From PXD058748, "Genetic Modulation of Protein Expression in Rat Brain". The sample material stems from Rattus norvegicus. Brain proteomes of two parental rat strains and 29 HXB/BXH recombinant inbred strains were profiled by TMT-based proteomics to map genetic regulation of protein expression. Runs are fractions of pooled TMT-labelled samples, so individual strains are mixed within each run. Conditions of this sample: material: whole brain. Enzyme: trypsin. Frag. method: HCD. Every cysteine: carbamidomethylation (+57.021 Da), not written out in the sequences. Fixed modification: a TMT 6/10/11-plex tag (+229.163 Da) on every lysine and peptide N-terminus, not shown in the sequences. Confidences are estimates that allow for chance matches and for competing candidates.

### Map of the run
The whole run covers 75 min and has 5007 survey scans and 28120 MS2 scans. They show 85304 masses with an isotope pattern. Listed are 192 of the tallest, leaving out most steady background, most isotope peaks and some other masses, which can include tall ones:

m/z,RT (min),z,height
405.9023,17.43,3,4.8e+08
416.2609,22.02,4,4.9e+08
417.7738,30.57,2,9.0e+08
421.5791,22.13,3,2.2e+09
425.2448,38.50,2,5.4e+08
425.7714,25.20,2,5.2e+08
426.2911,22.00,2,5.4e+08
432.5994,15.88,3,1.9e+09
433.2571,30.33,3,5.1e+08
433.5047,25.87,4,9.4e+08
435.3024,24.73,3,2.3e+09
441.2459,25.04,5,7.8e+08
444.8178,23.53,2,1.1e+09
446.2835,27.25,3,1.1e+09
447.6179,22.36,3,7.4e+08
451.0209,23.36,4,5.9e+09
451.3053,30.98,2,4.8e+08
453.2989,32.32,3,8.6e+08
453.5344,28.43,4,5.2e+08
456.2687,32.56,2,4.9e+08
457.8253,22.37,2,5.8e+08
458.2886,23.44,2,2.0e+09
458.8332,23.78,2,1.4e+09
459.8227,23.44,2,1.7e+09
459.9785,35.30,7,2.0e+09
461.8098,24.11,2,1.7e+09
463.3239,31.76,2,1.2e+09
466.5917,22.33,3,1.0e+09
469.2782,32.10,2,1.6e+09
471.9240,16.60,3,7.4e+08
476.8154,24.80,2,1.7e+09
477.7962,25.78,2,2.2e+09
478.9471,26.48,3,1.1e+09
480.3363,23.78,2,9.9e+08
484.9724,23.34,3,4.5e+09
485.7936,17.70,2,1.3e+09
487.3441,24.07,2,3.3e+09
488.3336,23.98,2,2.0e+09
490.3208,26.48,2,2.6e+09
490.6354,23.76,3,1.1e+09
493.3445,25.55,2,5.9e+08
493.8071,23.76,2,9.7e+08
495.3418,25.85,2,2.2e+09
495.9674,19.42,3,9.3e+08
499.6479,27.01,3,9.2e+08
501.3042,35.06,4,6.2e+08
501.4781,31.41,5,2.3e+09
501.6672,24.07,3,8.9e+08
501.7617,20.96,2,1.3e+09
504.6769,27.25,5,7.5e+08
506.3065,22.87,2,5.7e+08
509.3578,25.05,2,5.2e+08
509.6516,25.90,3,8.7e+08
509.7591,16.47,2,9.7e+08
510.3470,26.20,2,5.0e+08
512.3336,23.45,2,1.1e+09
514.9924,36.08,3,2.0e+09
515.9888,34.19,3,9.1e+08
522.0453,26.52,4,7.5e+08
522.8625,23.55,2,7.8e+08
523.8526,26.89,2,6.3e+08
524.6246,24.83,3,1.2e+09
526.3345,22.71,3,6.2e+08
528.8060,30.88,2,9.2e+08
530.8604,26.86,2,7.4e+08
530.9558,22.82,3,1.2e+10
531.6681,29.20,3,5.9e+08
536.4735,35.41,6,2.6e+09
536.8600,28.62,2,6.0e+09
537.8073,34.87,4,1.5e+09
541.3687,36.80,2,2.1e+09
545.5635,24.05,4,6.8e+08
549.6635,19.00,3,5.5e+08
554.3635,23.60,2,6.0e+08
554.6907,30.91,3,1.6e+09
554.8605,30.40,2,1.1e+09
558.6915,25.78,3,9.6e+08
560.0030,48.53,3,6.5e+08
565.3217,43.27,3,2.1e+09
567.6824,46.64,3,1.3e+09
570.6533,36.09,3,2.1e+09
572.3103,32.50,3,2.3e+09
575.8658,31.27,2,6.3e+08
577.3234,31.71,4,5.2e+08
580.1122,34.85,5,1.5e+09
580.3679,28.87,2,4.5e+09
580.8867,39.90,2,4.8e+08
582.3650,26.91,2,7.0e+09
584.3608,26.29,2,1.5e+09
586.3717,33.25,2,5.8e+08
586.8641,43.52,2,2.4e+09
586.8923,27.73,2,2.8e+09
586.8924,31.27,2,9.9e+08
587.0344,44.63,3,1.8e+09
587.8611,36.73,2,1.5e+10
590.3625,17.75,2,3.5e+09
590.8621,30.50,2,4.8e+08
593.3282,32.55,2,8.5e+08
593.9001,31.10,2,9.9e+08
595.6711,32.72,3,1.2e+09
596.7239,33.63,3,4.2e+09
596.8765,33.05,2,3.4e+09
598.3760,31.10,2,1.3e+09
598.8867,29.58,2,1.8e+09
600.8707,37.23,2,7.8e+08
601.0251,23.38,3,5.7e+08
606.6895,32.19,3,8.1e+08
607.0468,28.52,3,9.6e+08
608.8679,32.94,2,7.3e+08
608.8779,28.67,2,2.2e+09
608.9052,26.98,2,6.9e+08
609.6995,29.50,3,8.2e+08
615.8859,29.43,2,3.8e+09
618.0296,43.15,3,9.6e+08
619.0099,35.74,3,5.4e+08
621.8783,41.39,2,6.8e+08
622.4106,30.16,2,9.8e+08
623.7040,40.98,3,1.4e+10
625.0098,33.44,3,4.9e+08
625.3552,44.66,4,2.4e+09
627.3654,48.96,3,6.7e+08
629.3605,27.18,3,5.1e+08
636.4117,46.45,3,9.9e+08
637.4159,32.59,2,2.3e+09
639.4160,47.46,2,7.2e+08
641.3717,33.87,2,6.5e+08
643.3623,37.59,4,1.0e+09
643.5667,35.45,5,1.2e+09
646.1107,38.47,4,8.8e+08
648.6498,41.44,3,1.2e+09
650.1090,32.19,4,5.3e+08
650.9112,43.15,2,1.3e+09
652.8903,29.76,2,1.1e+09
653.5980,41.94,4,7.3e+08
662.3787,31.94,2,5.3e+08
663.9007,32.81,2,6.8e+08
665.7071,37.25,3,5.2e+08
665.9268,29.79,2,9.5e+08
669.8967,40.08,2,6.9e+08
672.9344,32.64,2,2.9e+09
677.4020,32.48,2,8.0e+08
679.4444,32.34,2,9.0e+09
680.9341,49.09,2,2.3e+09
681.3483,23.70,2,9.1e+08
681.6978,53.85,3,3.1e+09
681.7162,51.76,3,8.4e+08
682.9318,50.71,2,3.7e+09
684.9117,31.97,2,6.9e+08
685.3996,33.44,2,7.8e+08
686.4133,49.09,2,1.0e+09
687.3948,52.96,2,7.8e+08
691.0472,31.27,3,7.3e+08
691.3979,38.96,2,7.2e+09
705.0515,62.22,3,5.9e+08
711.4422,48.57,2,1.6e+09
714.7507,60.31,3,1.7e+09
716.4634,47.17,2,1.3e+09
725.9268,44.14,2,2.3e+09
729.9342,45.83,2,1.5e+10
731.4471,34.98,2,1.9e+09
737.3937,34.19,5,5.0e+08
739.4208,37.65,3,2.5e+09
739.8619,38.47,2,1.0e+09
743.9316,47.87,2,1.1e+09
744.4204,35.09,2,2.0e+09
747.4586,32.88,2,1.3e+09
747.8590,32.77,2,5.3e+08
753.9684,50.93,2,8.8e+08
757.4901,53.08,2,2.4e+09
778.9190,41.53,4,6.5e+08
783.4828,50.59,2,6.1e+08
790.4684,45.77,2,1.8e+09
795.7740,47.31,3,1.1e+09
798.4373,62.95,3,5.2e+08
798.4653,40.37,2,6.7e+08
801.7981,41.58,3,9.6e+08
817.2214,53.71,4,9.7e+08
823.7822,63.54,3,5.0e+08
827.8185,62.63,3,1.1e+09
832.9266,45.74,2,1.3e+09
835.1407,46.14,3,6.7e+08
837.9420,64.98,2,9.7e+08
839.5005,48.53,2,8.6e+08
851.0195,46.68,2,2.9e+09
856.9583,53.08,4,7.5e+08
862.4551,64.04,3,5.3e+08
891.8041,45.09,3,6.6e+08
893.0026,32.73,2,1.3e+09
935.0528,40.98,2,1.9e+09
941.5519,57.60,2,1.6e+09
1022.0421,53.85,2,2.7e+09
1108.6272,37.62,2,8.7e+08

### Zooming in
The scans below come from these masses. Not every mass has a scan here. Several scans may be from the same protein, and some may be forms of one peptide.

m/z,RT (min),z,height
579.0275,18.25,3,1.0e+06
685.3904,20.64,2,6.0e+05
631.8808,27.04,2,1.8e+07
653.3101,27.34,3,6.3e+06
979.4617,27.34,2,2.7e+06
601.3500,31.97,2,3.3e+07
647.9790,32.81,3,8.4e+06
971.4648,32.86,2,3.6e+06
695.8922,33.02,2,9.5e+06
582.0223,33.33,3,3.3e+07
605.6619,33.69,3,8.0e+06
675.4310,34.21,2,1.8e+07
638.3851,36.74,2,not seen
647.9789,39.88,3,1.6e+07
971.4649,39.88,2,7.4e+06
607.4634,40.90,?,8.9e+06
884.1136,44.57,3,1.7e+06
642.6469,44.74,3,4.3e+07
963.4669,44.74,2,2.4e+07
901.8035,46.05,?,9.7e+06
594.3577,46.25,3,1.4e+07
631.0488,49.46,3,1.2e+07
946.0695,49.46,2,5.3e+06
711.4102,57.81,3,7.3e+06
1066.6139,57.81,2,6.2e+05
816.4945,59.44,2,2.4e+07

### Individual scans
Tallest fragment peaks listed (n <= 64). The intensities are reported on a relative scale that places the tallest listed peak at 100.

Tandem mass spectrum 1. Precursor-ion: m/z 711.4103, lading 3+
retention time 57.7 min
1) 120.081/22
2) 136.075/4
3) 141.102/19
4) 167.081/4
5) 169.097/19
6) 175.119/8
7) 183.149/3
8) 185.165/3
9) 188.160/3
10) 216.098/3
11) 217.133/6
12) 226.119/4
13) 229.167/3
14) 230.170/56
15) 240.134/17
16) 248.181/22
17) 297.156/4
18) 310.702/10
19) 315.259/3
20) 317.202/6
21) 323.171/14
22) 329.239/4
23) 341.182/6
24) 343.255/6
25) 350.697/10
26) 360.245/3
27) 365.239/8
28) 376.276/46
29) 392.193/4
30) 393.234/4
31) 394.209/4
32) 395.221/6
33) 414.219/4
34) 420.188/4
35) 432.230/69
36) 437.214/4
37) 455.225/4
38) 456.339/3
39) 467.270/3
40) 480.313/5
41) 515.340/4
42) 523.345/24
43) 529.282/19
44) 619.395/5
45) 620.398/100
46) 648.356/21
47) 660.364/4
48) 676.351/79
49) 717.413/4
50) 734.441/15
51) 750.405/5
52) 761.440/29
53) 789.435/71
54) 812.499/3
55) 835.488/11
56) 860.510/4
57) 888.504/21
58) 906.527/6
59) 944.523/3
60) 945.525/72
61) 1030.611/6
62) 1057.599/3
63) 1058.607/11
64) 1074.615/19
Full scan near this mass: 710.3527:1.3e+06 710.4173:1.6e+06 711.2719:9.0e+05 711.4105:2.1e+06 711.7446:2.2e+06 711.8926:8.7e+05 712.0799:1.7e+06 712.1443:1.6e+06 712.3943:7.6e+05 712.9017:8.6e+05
Best match: SDPFLVGIPAATNPFK (very strong, 99%)
Protein: Guanine nucleotide-binding protein subunit gamma (Gng14, D3ZVY9)
Fragment ions:
m/z 120.081: imm. F
m/z 141.102: internal-PA-CO
m/z 169.097: internal-PA
m/z 216.098: internal-TN
m/z 230.170: intact tag
m/z 240.134: internal-PAA
m/z 310.702: y3^2
m/z 317.202: b1
m/z 341.182: internal-PAAT
m/z 376.276: y1
m/z 414.219: b2-H2O
m/z 432.230: b2
m/z 455.225: internal-PAATN
m/z 523.345: y2
m/z 529.282: b3
m/z 620.398: y3
m/z 648.356: a4
m/z 676.351: b4
m/z 717.413: y4-NH3
m/z 734.441: y4
m/z 761.440: a5
m/z 789.435: b5
m/z 835.488: y5
m/z 860.510: a6
m/z 888.504: b6
m/z 906.527: y6
m/z 945.525: b7
m/z 1030.611: a8
m/z 1057.599: y8-NH3
m/z 1058.607: b8
m/z 1074.615: y8

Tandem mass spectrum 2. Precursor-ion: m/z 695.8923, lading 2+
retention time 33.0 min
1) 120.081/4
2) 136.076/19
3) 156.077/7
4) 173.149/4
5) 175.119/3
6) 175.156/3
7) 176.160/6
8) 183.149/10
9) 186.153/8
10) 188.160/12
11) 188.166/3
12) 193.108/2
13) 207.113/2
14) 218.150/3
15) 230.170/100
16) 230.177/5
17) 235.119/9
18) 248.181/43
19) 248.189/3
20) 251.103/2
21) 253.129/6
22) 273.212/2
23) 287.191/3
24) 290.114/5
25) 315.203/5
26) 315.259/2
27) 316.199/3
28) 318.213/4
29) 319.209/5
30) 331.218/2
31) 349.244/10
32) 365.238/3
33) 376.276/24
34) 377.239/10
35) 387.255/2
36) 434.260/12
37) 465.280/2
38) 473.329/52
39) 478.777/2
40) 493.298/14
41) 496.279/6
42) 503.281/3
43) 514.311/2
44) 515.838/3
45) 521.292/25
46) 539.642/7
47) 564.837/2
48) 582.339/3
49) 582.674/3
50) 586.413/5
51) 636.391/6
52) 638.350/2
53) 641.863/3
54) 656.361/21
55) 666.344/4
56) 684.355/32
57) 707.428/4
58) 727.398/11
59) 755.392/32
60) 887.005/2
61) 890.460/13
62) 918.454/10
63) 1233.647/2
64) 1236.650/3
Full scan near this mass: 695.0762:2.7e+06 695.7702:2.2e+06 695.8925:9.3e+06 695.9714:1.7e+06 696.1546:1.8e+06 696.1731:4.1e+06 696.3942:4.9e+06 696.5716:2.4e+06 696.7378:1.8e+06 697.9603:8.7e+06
Best match: FGSYAYPK (very strong, 99%)
Protein: Gamma-aminobutyric acid receptor subunit alpha-4 (Gabra4, P28471) (or a close relative)
Fragment ions:
m/z 120.081: imm. F
m/z 136.076: imm. Y
m/z 230.170: intact tag
m/z 251.103: internal-SY
m/z 349.244: a1
m/z 376.276: y1
m/z 377.239: b1
m/z 434.260: b2
m/z 473.329: y2
m/z 493.298: a3
m/z 503.281: b3-H2O
m/z 521.292: b3
m/z 636.391: y3
m/z 656.361: a4
m/z 666.344: b4-H2O
m/z 684.355: b4
m/z 707.428: y4
m/z 727.398: a5
m/z 755.392: b5
m/z 890.460: a6
m/z 918.454: b6

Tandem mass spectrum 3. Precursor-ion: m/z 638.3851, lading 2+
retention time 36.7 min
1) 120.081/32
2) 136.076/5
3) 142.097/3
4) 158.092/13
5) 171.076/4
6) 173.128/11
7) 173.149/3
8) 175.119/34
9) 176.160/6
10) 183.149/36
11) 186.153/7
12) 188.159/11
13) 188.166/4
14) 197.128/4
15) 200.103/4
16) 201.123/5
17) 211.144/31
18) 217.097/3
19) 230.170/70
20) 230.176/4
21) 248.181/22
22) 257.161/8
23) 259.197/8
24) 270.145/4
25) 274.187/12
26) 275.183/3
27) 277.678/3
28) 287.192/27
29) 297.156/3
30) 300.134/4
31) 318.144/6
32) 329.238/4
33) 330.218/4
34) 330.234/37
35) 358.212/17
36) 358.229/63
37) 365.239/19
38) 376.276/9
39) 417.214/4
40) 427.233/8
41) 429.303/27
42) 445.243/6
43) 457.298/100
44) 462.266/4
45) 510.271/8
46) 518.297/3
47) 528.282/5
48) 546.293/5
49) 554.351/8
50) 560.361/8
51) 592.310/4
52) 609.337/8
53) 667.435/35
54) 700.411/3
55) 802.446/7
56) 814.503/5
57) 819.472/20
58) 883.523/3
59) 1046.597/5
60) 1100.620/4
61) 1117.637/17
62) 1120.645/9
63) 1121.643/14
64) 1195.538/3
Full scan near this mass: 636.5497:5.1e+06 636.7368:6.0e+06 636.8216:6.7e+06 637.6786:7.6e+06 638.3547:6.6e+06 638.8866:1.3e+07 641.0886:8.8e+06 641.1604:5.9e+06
Best match: GAVPLFSTVR (very strong, 99%)
Protein: Protein TANC2 (Tanc2, F1LTE0)
Fragment ions:
m/z 120.081: imm. F
m/z 158.092: y1-NH3
m/z 173.128: internal-TV-CO
m/z 175.119: y1
m/z 183.149: internal-PL-CO
m/z 197.128: internal-VP
m/z 201.123: internal-TV
m/z 211.144: internal-PL
m/z 230.170: intact tag
m/z 257.161: y2-NH3
m/z 259.197: a1
m/z 274.187: y2
m/z 287.192: b1
m/z 330.234: a2
m/z 358.212: y3-NH3
m/z 358.229: b2
m/z 429.303: a3
m/z 445.243: y4-NH3
m/z 457.298: b3
m/z 462.266: y4
m/z 546.293: internal-PLFST
m/z 554.351: b4
m/z 592.310: y5-NH3
m/z 609.337: y5
m/z 667.435: b5
m/z 802.446: y7-NH3
m/z 814.503: b6
m/z 819.472: y7
m/z 883.523: b7-H2O

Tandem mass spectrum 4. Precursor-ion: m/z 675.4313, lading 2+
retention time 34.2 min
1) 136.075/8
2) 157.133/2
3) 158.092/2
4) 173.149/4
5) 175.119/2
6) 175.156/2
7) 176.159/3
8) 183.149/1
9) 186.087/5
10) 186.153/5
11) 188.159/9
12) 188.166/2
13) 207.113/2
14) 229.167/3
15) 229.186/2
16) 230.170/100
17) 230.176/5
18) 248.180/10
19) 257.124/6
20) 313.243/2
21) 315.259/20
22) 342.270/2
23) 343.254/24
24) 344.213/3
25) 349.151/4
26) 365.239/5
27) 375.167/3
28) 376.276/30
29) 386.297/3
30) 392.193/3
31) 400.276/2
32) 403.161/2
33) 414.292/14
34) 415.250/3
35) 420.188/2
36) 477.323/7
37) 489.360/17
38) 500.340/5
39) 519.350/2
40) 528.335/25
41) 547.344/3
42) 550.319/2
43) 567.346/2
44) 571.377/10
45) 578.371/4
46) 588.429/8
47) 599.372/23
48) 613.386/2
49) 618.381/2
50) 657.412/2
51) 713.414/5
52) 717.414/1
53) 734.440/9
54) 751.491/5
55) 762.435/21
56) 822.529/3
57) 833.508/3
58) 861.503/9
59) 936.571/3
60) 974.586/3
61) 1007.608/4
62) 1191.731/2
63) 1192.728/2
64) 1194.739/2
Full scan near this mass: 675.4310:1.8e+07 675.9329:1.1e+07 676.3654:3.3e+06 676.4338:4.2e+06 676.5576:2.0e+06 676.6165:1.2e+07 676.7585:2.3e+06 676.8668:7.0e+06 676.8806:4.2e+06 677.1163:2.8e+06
Best match: IANAYVIK (very strong, 99%)
Protein: Regulator of microtubule dynamics protein 1 (Rmdn1, Q4G069)
Fragment ions:
m/z 136.075: imm. Y
m/z 158.092: internal-AN-CO
m/z 186.087: internal-AN
m/z 230.170: intact tag
m/z 257.124: internal-ANA
m/z 315.259: a1
m/z 343.254: b1
m/z 349.151: internal-NAY
m/z 376.276: y1
m/z 386.297: a2
m/z 414.292: b2
m/z 420.188: internal-ANAY
m/z 489.360: y2
m/z 500.340: a3
m/z 528.335: b3
m/z 571.377: a4
m/z 588.429: y3
m/z 599.372: b4
m/z 734.440: a5
m/z 751.491: y4
m/z 762.435: b5
m/z 822.529: y5
m/z 833.508: a6
m/z 861.503: b6
m/z 936.571: y6
m/z 974.586: b7
m/z 1007.608: y7

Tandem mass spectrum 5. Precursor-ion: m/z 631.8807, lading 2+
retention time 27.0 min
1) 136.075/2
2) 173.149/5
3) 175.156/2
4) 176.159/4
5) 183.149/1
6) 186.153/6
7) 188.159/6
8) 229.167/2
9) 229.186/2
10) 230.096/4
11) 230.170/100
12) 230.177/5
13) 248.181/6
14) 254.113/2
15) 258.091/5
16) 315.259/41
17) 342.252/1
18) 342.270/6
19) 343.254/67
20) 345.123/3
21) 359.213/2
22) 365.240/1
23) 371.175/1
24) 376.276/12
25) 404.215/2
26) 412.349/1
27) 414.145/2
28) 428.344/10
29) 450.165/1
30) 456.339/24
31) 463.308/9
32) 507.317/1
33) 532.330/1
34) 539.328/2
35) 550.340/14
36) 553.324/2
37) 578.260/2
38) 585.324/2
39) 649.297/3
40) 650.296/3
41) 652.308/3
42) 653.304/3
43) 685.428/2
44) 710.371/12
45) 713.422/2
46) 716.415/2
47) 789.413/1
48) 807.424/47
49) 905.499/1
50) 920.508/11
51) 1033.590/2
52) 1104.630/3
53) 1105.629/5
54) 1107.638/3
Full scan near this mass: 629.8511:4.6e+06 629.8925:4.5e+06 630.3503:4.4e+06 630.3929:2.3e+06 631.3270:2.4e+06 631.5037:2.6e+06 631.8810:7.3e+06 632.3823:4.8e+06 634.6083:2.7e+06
Best match: LLPCSSK (very strong, 99%)
Protein: Phosphatidylinositol glycan anchor biosynthesis, class T (Pigt, A0A8I6GIH3)
Fragment ions:
m/z 230.096: internal-PC-CO
m/z 230.170: intact tag
m/z 258.091: internal-PC
m/z 315.259: a1
m/z 343.254: b1
m/z 345.123: internal-PCS
m/z 371.175: internal-LPC
m/z 376.276: y1
m/z 404.215: y5^2
m/z 428.344: a2
m/z 456.339: b2
m/z 463.308: y2
m/z 532.330: y3-H2O
m/z 550.340: y3
m/z 685.428: a4
m/z 710.371: y4
m/z 713.422: b4
m/z 789.413: y5-H2O
m/z 807.424: y5
m/z 920.508: y6

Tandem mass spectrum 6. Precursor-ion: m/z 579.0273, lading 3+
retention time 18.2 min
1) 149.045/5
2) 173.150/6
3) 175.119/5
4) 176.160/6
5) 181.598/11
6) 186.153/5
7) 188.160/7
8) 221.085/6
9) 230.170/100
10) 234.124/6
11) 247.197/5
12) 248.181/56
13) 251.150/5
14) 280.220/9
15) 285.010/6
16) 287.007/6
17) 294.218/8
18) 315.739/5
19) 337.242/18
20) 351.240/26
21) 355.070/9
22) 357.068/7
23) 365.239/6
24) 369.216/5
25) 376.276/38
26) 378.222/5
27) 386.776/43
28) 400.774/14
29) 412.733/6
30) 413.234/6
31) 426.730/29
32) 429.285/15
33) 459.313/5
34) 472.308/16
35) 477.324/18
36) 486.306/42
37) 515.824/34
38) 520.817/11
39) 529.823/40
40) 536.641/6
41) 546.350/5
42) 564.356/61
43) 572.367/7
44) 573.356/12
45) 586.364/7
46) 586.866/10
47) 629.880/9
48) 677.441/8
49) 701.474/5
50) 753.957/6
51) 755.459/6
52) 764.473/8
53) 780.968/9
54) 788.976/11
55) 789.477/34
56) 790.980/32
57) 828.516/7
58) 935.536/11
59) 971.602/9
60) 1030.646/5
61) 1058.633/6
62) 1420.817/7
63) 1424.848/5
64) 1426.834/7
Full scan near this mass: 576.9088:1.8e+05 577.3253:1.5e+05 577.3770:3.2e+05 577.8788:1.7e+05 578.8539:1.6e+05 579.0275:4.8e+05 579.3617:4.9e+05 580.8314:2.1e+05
Best match: KNVGNSISTK (very strong, 99%)
Protein: Protein 4.2 (Epb42, A6HPL9)
Fragment ions:
m/z 230.170: intact tag
m/z 294.218: b1^2
m/z 351.240: b2^2
m/z 376.276: y1
m/z 400.774: b3^2
m/z 429.285: b4^2
m/z 459.313: y2-H2O
m/z 477.324: y2
m/z 486.306: b5^2
m/z 520.817: b6-H2O^2
m/z 529.823: b6^2
m/z 546.350: y3-H2O
m/z 564.356: y3
m/z 573.356: p-NH3^3
m/z 586.364: b7^2
m/z 586.866: b7^2+i
m/z 629.880: b8^2
m/z 677.441: y4
m/z 701.474: b2
m/z 764.473: y5
m/z 935.536: y7
m/z 971.602: b5
m/z 1030.646: a6
m/z 1058.633: b6

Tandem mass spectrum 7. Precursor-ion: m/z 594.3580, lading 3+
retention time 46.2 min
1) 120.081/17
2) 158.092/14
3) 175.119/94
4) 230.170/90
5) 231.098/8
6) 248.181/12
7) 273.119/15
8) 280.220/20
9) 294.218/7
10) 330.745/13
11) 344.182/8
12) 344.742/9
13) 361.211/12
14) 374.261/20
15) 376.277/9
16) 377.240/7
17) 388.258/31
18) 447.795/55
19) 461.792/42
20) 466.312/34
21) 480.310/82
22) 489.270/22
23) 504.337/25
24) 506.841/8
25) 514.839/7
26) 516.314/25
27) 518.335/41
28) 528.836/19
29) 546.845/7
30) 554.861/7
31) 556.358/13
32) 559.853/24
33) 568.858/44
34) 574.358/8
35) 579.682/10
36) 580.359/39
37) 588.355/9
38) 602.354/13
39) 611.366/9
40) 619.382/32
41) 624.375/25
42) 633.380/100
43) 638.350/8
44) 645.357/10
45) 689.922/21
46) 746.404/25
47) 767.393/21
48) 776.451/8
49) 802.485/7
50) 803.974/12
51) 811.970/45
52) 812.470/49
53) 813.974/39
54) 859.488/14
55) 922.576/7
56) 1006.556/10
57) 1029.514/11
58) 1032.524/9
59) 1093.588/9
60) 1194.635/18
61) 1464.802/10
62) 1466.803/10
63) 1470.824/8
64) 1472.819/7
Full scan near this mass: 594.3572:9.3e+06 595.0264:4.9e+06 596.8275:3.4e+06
Best match: KTSFLTELIDR (very strong, 99%)
Protein: non-specific serine/threonine protein kinase (Stk25, A0A8I5ZQ80)
Fragment ions:
m/z 120.081: imm. F
m/z 158.092: y1-NH3
m/z 175.119: y1
m/z 230.170: intact tag
m/z 231.098: internal-TE
m/z 273.119: y2-NH3
m/z 294.218: b1^2
m/z 344.182: internal-LTE
m/z 344.742: b2^2
m/z 388.258: b3^2
m/z 461.792: b4^2
m/z 516.314: y4
m/z 518.335: b5^2
m/z 559.853: b6-H2O^2
m/z 568.858: b6^2
m/z 588.355: p-H2O^3
m/z 624.375: b7-H2O^2
m/z 633.380: b7^2
m/z 645.357: y5
m/z 689.922: b8^2
m/z 746.404: y6
m/z 803.974: b10^2
m/z 859.488: y7
m/z 922.576: b4
m/z 1006.556: y8
m/z 1093.588: y9
m/z 1194.635: y10

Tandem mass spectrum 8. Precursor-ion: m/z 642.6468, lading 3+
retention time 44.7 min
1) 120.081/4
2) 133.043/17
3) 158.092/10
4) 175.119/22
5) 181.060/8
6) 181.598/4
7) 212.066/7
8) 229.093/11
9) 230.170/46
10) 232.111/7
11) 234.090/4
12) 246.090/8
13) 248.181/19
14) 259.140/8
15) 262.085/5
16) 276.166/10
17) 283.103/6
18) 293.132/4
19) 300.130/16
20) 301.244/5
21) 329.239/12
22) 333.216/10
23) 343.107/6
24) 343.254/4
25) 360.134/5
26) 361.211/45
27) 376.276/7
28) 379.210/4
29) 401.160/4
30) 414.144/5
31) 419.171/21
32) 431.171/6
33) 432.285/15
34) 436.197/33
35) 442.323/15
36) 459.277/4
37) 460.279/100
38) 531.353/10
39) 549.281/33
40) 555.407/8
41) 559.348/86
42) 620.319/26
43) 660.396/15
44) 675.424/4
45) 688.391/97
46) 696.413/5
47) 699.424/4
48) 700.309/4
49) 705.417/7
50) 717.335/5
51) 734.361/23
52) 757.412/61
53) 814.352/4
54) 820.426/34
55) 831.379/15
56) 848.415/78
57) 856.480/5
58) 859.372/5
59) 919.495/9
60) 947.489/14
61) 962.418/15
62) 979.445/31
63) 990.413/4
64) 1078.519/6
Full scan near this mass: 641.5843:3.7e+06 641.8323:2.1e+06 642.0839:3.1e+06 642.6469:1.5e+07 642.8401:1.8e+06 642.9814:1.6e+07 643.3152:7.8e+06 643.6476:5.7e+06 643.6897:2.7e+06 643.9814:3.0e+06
Best match: MVVECVMNNAICTR (very strong, 99%)
Protein: Fatty acid-binding protein 5 (Fabp5, P55053)
Fragment ions:
m/z 133.043: imm. C(cam)
m/z 158.092: y1-NH3
m/z 175.119: y1
m/z 229.093: internal-NN
m/z 230.170: intact tag
m/z 234.090: internal-CT-CO
m/z 246.090: internal-MN
m/z 259.140: y2-NH3
m/z 262.085: internal-CT
m/z 276.166: y2
m/z 300.130: internal-NNA
m/z 333.216: a1
m/z 360.134: internal-MNN
m/z 361.211: b1
m/z 419.171: y3-NH3
m/z 431.171: internal-MNNA
m/z 432.285: a2
m/z 436.197: y3
m/z 460.279: b2
m/z 531.353: a3
m/z 549.281: y4
m/z 559.348: b3
m/z 620.319: y5
m/z 660.396: a4
m/z 688.391: b4
m/z 717.335: y6-NH3
m/z 734.361: y6
m/z 820.426: a5
m/z 831.379: y7-NH3
m/z 848.415: b5
m/z 919.495: a6
m/z 947.489: b6
m/z 962.418: y8-NH3
m/z 979.445: y8

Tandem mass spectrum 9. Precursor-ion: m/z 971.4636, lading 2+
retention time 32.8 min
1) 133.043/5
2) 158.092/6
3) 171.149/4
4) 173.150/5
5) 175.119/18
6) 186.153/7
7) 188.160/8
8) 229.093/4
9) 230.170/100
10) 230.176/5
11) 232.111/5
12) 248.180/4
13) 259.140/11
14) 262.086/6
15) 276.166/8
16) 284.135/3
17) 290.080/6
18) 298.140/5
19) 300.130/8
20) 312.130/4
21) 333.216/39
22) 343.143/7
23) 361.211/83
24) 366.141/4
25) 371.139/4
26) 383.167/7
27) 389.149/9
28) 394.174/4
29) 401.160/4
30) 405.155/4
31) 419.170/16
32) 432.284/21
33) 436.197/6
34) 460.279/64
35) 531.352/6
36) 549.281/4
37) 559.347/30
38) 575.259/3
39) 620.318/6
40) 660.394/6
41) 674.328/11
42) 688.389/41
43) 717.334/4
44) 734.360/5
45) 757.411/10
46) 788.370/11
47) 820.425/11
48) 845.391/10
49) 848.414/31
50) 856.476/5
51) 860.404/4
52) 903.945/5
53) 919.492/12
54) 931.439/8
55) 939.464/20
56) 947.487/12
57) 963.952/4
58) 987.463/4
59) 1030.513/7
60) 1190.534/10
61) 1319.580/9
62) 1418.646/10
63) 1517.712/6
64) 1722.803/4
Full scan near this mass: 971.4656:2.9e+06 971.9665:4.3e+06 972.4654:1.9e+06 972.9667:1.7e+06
Relative to scan 8, this peptide measures about 15.99 Da heavier. The peaks in common include that scan's b5, b6, y1, y2, y3, y4, y5 and y6.
Best match: MVVECVM[Oxidation]NNAICTR (very strong, 99%)
Protein: Fatty acid-binding protein 5 (Fabp5, P55053)
Fragment ions:
m/z 133.043: imm. C(cam)
m/z 158.092: y1-NH3
m/z 175.119: y1
m/z 229.093: internal-NN
m/z 230.170: intact tag
m/z 259.140: y2-NH3
m/z 262.086: internal-M[Oxidation]N
m/z 276.166: y2
m/z 290.080: internal-EC
m/z 300.130: internal-NNA
m/z 333.216: a1
m/z 361.211: b1
m/z 371.139: internal-VEC-H2O
m/z 389.149: internal-VEC
m/z 419.170: y3-NH3
m/z 432.284: a2
m/z 436.197: y3
m/z 460.279: b2
m/z 531.352: a3
m/z 549.281: y4
m/z 559.347: b3
m/z 620.318: y5
m/z 660.394: a4
m/z 688.389: b4
m/z 717.334: y6-NH3
m/z 734.360: y6
m/z 820.425: a5
m/z 848.414: b5
m/z 919.492: a6
m/z 931.439: y8-CH4SO
m/z 939.464: p-CH4SO^2
m/z 947.487: b6
m/z 1030.513: y9-CH4SO
m/z 1190.534: y10-CH4SO
m/z 1319.580: y11-CH4SO
m/z 1418.646: y12-CH4SO
m/z 1517.712: y13-CH4SO

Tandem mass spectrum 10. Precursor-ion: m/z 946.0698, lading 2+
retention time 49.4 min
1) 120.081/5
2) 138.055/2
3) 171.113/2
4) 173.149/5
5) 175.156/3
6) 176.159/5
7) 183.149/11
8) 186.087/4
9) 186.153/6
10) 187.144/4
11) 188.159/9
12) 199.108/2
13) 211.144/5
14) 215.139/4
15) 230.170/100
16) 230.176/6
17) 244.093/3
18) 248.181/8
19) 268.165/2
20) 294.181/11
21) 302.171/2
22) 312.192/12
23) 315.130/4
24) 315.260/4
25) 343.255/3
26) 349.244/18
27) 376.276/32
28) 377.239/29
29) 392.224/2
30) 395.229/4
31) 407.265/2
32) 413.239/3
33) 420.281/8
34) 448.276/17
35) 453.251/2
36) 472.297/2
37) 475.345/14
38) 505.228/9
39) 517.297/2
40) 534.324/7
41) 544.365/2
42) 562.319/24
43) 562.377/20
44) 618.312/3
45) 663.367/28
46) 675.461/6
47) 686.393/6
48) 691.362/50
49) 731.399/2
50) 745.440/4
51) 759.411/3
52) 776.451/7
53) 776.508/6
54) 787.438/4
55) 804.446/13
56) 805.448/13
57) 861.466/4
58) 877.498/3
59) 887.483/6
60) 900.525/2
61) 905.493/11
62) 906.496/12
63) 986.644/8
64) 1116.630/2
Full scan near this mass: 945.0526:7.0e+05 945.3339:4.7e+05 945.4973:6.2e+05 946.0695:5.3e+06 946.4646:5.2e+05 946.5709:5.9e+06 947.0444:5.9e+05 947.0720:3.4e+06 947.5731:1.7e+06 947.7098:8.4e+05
Best match: FANEITPITISVK (very strong, 99%)
Protein: Acetyl-CoA acetyltransferase, mitochondrial (Acat1, P17764)
Fragment ions:
m/z 120.081: imm. F
m/z 171.113: internal-TP-CO
m/z 183.149: internal-PI-CO
m/z 186.087: internal-AN
m/z 187.144: internal-IT-CO
m/z 199.108: internal-TP
m/z 211.144: internal-PI
m/z 215.139: internal-IT
m/z 230.170: intact tag
m/z 244.093: internal-NE
m/z 294.181: internal-ITP-H2O
m/z 302.171: internal-TIS
m/z 312.192: internal-ITP
m/z 315.130: internal-ANE
m/z 349.244: a1
m/z 376.276: y1
m/z 377.239: b1
m/z 413.239: internal-TPIT
m/z 420.281: a2
m/z 448.276: b2
m/z 475.345: y2
m/z 534.324: a3
m/z 544.365: y3-H2O
m/z 562.319: b3
m/z 562.377: y3
m/z 663.367: a4
m/z 675.461: y4
m/z 691.362: b4
m/z 776.451: a5
m/z 776.508: y5
m/z 804.446: b5
m/z 805.448: b5+i
m/z 877.498: a6
m/z 887.483: b6-H2O
m/z 905.493: b6
m/z 906.496: b6+i
m/z 986.644: y7

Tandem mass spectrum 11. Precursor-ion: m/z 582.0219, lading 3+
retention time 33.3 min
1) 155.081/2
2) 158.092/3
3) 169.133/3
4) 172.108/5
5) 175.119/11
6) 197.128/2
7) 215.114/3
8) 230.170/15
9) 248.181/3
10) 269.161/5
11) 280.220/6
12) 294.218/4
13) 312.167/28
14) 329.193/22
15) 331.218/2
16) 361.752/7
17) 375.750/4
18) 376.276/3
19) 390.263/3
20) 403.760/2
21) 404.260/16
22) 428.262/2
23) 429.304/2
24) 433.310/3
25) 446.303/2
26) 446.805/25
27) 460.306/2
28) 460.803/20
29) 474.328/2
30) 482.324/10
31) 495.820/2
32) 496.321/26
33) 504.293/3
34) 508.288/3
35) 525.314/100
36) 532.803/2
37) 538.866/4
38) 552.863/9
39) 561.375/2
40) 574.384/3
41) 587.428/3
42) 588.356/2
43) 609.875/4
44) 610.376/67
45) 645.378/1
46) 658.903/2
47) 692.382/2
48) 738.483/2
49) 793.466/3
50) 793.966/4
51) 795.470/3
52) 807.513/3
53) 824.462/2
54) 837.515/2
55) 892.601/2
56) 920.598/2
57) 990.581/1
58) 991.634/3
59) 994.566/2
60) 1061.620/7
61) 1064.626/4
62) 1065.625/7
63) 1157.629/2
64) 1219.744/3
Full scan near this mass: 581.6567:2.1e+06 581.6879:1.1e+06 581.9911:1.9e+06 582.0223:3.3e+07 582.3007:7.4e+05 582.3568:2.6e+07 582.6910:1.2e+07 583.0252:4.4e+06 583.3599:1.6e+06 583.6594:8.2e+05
Best match: KYGLALDPVPGR (very strong, 99%)
Protein: Protein bassoon (Bsn, O88778)
Fragment ions:
m/z 155.081: internal-PG
m/z 158.092: y1-NH3
m/z 169.133: internal-PV-CO
m/z 175.119: y1
m/z 197.128: internal-PV
m/z 215.114: y2-NH3
m/z 230.170: intact tag
m/z 294.218: b1^2
m/z 312.167: y3-NH3
m/z 329.193: y3
m/z 375.750: b2^2
m/z 404.260: b3^2
m/z 428.262: y4
m/z 460.803: b4^2
m/z 496.321: b5^2
m/z 508.288: y5-NH3
m/z 525.314: y5
m/z 552.863: b6^2
m/z 587.428: b1
m/z 610.376: b7^2
m/z 658.903: b8^2
m/z 807.513: b3
m/z 824.462: y8
m/z 892.601: a4
m/z 920.598: b4
m/z 991.634: b5
m/z 994.566: y10
m/z 1157.629: y11
m/z 1219.744: b7

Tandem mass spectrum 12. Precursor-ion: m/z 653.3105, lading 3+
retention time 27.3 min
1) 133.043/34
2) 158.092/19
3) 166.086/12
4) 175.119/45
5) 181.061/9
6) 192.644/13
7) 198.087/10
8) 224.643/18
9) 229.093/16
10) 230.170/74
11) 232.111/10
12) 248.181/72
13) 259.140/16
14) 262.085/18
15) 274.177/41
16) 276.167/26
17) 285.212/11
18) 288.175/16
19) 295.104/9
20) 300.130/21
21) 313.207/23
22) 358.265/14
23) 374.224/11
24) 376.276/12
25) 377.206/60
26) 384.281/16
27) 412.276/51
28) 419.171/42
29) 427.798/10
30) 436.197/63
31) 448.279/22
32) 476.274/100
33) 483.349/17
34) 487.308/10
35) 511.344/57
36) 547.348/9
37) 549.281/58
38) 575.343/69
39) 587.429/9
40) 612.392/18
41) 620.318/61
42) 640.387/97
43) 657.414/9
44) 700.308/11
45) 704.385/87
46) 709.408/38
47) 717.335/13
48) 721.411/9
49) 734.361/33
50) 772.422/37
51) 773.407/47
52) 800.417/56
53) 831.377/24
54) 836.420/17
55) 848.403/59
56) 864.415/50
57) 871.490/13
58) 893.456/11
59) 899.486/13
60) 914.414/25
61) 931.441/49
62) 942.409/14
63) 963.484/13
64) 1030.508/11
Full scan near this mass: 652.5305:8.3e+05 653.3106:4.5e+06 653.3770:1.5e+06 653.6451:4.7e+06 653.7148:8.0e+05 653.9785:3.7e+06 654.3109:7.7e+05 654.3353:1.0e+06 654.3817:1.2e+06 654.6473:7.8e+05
Relative to scan 9, this peptide measures about 16.00 Da heavier. The peaks in common include scan 9's y1, y2, y3, y4, y5 and y6. Moved by the same mass: that scan's b1 to 377.206, b2 to 476.274, b3 to 575.343, b4 to 704.385, b5 to 864.415.
Best match: M[Oxidation]VVECVM[Oxidation]NNAICTR (very strong, 99%)
Protein: Fatty acid-binding protein 5 (Fabp5, P55053)
Fragment ions:
m/z 133.043: imm. C(cam)
m/z 158.092: y1-NH3
m/z 175.119: y1
m/z 229.093: internal-NN
m/z 230.170: intact tag
m/z 259.140: y2-NH3
m/z 262.085: internal-M[Oxidation]N
m/z 276.167: y2
m/z 300.130: internal-NNA
m/z 377.206: b1
m/z 412.276: b2-CH4SO
m/z 419.171: y3-NH3
m/z 436.197: y3
m/z 448.279: a2
m/z 476.274: b2
m/z 511.344: b3-CH4SO
m/z 547.348: a3
m/z 549.281: y4
m/z 575.343: b3
m/z 620.318: y5
m/z 640.387: b4-CH4SO
m/z 704.385: b4
m/z 717.335: y6-NH3
m/z 734.361: y6
m/z 800.417: b5-CH4SO
m/z 831.377: y7-NH3
m/z 836.420: a5
m/z 848.403: y7
m/z 864.415: b5
m/z 899.486: b6-CH4SO
m/z 931.441: y8-CH4SO
m/z 963.484: b6
m/z 1030.508: y9-CH4SO

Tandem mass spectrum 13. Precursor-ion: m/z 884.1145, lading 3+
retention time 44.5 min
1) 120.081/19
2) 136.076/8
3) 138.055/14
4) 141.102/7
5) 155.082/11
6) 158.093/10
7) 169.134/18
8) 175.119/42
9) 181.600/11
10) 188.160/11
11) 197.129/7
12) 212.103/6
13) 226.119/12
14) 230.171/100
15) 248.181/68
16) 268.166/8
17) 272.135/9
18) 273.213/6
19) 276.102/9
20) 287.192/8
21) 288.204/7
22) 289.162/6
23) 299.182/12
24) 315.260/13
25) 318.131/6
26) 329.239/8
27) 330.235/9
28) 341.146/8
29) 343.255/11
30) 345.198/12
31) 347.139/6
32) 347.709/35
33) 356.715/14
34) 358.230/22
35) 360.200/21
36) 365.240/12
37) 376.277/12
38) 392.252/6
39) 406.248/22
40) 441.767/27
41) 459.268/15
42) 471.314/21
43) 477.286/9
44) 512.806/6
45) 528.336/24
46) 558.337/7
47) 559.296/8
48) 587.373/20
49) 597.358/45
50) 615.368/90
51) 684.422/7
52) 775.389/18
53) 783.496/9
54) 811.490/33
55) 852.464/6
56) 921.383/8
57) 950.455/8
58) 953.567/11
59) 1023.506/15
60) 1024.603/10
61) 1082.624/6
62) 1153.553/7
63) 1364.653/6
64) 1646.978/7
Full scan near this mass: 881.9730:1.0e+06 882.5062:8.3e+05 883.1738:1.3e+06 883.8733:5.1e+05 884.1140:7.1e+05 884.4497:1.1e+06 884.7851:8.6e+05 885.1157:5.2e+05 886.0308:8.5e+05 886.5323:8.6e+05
Best match: GALGSPVAAAGAAM[Oxidation]QETFGCVVANR (very strong, 99%)
Protein: Intracellular hyaluronan-binding protein 4 (Habp4, A1L1K8)
Fragment ions:
m/z 120.081: imm. F
m/z 158.093: y1-NH3
m/z 169.134: internal-PV-CO
m/z 175.119: y1
m/z 197.129: internal-PV
m/z 230.171: intact tag
m/z 268.166: internal-PVA
m/z 272.135: y2-NH3
m/z 276.102: internal-M[Oxidation]Q
m/z 287.192: b1
m/z 289.162: y2
m/z 330.235: a2
m/z 347.139: internal-AM[Oxidation]Q
m/z 358.230: b2
m/z 360.200: y3
m/z 459.268: y4
m/z 471.314: b3
m/z 528.336: b4
m/z 558.337: y5
m/z 587.373: a5
m/z 597.358: b5-H2O
m/z 615.368: b5
m/z 775.389: y7
m/z 783.496: a7
m/z 811.490: b7
m/z 953.567: b9
m/z 1023.506: y9
m/z 1024.603: b10

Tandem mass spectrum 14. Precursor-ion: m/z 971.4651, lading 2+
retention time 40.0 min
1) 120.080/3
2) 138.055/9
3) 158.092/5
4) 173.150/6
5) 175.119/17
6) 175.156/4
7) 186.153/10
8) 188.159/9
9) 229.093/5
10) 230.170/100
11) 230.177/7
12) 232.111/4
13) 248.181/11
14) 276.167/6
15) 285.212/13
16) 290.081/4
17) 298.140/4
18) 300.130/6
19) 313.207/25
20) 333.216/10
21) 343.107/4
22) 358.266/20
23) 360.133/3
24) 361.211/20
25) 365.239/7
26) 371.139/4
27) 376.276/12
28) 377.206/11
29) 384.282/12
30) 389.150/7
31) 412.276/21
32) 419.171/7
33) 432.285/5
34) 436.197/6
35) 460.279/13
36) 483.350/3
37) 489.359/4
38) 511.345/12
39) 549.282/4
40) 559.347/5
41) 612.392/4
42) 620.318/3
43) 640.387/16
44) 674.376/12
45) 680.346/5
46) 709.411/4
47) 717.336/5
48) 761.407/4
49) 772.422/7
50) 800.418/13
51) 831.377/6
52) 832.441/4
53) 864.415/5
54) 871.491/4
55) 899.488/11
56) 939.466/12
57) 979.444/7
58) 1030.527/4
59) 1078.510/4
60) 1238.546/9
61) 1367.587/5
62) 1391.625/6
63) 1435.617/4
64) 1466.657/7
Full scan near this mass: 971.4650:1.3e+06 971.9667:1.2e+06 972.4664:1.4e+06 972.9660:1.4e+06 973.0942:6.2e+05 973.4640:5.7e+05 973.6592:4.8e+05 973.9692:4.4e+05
The same precursor as scan 9, but 7 min later. A modification may sit on another residue here, which would move the fragments between the two sites. The peaks in common include scan 9's y1, y2, y3, y4 and y5.
Best match: M[Oxidation]VVECVMNNAICTR (very strong, 99%)
Protein: Fatty acid-binding protein 5 (Fabp5, P55053)
Fragment ions:
m/z 158.092: y1-NH3
m/z 175.119: y1
m/z 230.170: intact tag
m/z 276.167: y2
m/z 377.206: b1
m/z 412.276: b2-CH4SO
m/z 419.171: y3-NH3
m/z 436.197: y3
m/z 511.345: b3-CH4SO
m/z 549.282: y4
m/z 620.318: y5
m/z 640.387: b4-CH4SO
m/z 717.336: y6-NH3
m/z 800.418: b5-CH4SO
m/z 831.377: y7-NH3
m/z 864.415: b5
m/z 899.488: b6-CH4SO
m/z 939.466: p-CH4SO^2
m/z 979.444: y8
m/z 1030.527: b7-CH4SO
m/z 1078.510: y9
m/z 1238.546: y10
m/z 1367.587: y11
m/z 1466.657: y12

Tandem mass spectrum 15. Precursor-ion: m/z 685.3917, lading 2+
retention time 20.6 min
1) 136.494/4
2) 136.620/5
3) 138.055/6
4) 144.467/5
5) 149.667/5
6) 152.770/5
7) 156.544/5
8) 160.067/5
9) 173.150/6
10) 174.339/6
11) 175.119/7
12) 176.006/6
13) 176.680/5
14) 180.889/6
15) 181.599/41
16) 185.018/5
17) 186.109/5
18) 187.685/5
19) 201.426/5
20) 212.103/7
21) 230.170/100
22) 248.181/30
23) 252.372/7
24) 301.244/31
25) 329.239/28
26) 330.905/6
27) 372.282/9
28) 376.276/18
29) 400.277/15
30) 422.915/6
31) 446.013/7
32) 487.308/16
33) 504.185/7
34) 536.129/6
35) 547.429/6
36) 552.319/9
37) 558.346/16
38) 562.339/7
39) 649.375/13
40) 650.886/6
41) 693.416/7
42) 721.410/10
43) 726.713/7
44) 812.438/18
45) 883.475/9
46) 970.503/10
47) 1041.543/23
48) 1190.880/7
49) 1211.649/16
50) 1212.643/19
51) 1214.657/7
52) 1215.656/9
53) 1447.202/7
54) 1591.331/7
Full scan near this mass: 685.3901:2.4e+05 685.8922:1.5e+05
Best match: VASAYSGEK (very strong, 99%)
Protein: Protein bassoon (Bsn, O88778)
Fragment ions:
m/z 230.170: intact tag
m/z 301.244: a1
m/z 329.239: b1
m/z 372.282: a2
m/z 376.276: y1
m/z 400.277: b2
m/z 487.308: b3
m/z 558.346: b4
m/z 562.339: y3
m/z 649.375: y4
m/z 693.416: a5
m/z 721.410: b5
m/z 812.438: y5
m/z 883.475: y6
m/z 970.503: y7
m/z 1041.543: y8

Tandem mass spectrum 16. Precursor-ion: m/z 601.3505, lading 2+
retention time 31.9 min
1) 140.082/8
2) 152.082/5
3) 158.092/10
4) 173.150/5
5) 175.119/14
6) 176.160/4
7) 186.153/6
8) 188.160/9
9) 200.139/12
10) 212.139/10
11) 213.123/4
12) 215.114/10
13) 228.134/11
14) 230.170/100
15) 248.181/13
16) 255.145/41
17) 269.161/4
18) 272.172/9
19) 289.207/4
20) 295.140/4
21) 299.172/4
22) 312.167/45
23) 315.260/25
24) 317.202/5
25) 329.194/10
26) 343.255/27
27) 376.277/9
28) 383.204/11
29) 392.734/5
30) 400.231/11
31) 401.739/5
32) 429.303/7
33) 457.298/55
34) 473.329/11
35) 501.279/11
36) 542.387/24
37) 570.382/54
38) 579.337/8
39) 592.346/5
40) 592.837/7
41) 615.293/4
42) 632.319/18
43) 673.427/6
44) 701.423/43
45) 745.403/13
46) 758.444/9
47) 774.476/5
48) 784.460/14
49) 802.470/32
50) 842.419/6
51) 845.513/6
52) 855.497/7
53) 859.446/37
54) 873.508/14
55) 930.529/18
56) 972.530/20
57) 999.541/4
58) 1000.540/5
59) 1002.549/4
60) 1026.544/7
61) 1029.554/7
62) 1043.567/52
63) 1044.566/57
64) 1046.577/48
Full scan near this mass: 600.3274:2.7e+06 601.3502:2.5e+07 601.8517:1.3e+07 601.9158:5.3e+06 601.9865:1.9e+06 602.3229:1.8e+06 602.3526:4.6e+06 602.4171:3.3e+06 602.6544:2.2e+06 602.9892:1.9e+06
Best match: LNIMTAGPR (very strong, 99%)
Protein: Catalase (Cat, P04762)
Fragment ions:
m/z 158.092: y1-NH3
m/z 175.119: y1
m/z 200.139: internal-NI-CO
m/z 228.134: internal-NI
m/z 230.170: intact tag
m/z 255.145: y2-NH3
m/z 272.172: y2
m/z 312.167: y3-NH3
m/z 315.260: a1
m/z 329.194: y3
m/z 343.255: b1
m/z 383.204: y4-NH3
m/z 400.231: y4
m/z 429.303: a2
m/z 457.298: b2
m/z 501.279: y5
m/z 542.387: a3
m/z 570.382: b3
m/z 592.346: p-H2O^2
m/z 592.837: p-NH3^2
m/z 615.293: y6-NH3
m/z 632.319: y6
m/z 673.427: a4
m/z 701.423: b4
m/z 745.403: y7
m/z 774.476: a5
m/z 784.460: b5-H2O
m/z 802.470: b5
m/z 842.419: y8-NH3
m/z 845.513: a6
m/z 855.497: b6-H2O
m/z 859.446: y8
m/z 873.508: b6
m/z 930.529: b7

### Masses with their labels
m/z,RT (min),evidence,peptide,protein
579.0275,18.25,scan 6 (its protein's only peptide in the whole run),KNVGNSISTK,Epb42 (rests on one peptide)
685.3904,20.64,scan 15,VASAYSGEK,Bsn
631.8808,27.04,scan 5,LLPCSSK,Pigt
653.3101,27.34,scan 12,M[Oxidation]VVECVM[Oxidation]NNAICTR,Fabp5
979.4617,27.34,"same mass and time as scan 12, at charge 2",M[Oxidation]VVECVM[Oxidation]NNAICTR,Fabp5
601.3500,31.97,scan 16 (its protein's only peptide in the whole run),LNIMTAGPR,Cat (rests on one peptide)
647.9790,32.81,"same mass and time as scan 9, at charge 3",MVVECVM[Oxidation]NNAICTR,Fabp5
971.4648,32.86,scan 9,MVVECVM[Oxidation]NNAICTR,Fabp5
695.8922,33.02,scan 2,FGSYAYPK,Gabra4 (or a close relative)
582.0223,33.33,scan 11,KYGLALDPVPGR,Bsn
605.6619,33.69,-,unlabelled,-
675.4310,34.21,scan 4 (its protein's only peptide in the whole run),IANAYVIK,Rmdn1 (rests on one peptide)
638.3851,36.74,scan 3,GAVPLFSTVR,Tanc2
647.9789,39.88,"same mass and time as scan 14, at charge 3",M[Oxidation]VVECVMNNAICTR,Fabp5
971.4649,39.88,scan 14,M[Oxidation]VVECVMNNAICTR,Fabp5
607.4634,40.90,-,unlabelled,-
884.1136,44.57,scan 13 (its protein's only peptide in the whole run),GALGSPVAAAGAAM[Oxidation]QETFGCVVANR,Habp4 (rests on one peptide)
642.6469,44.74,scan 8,MVVECVMNNAICTR,Fabp5
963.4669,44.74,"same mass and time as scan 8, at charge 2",MVVECVMNNAICTR,Fabp5
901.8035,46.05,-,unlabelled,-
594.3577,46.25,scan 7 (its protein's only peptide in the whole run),KTSFLTELIDR,Stk25 (rests on one peptide)
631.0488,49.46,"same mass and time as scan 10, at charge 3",FANEITPITISVK,Acat1
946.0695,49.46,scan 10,FANEITPITISVK,Acat1
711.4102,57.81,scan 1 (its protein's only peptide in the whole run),SDPFLVGIPAATNPFK,Gng14 (rests on one peptide)
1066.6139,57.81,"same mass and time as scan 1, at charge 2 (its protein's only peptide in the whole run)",SDPFLVGIPAATNPFK,Gng14 (rests on one peptide)
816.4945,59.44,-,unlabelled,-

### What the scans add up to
- Scans 11 and 15: 2 peptides of Protein bassoon (Bsn, O88778). These scans cover residues 1686-1697 and 3441-3449 of its 3938 residues.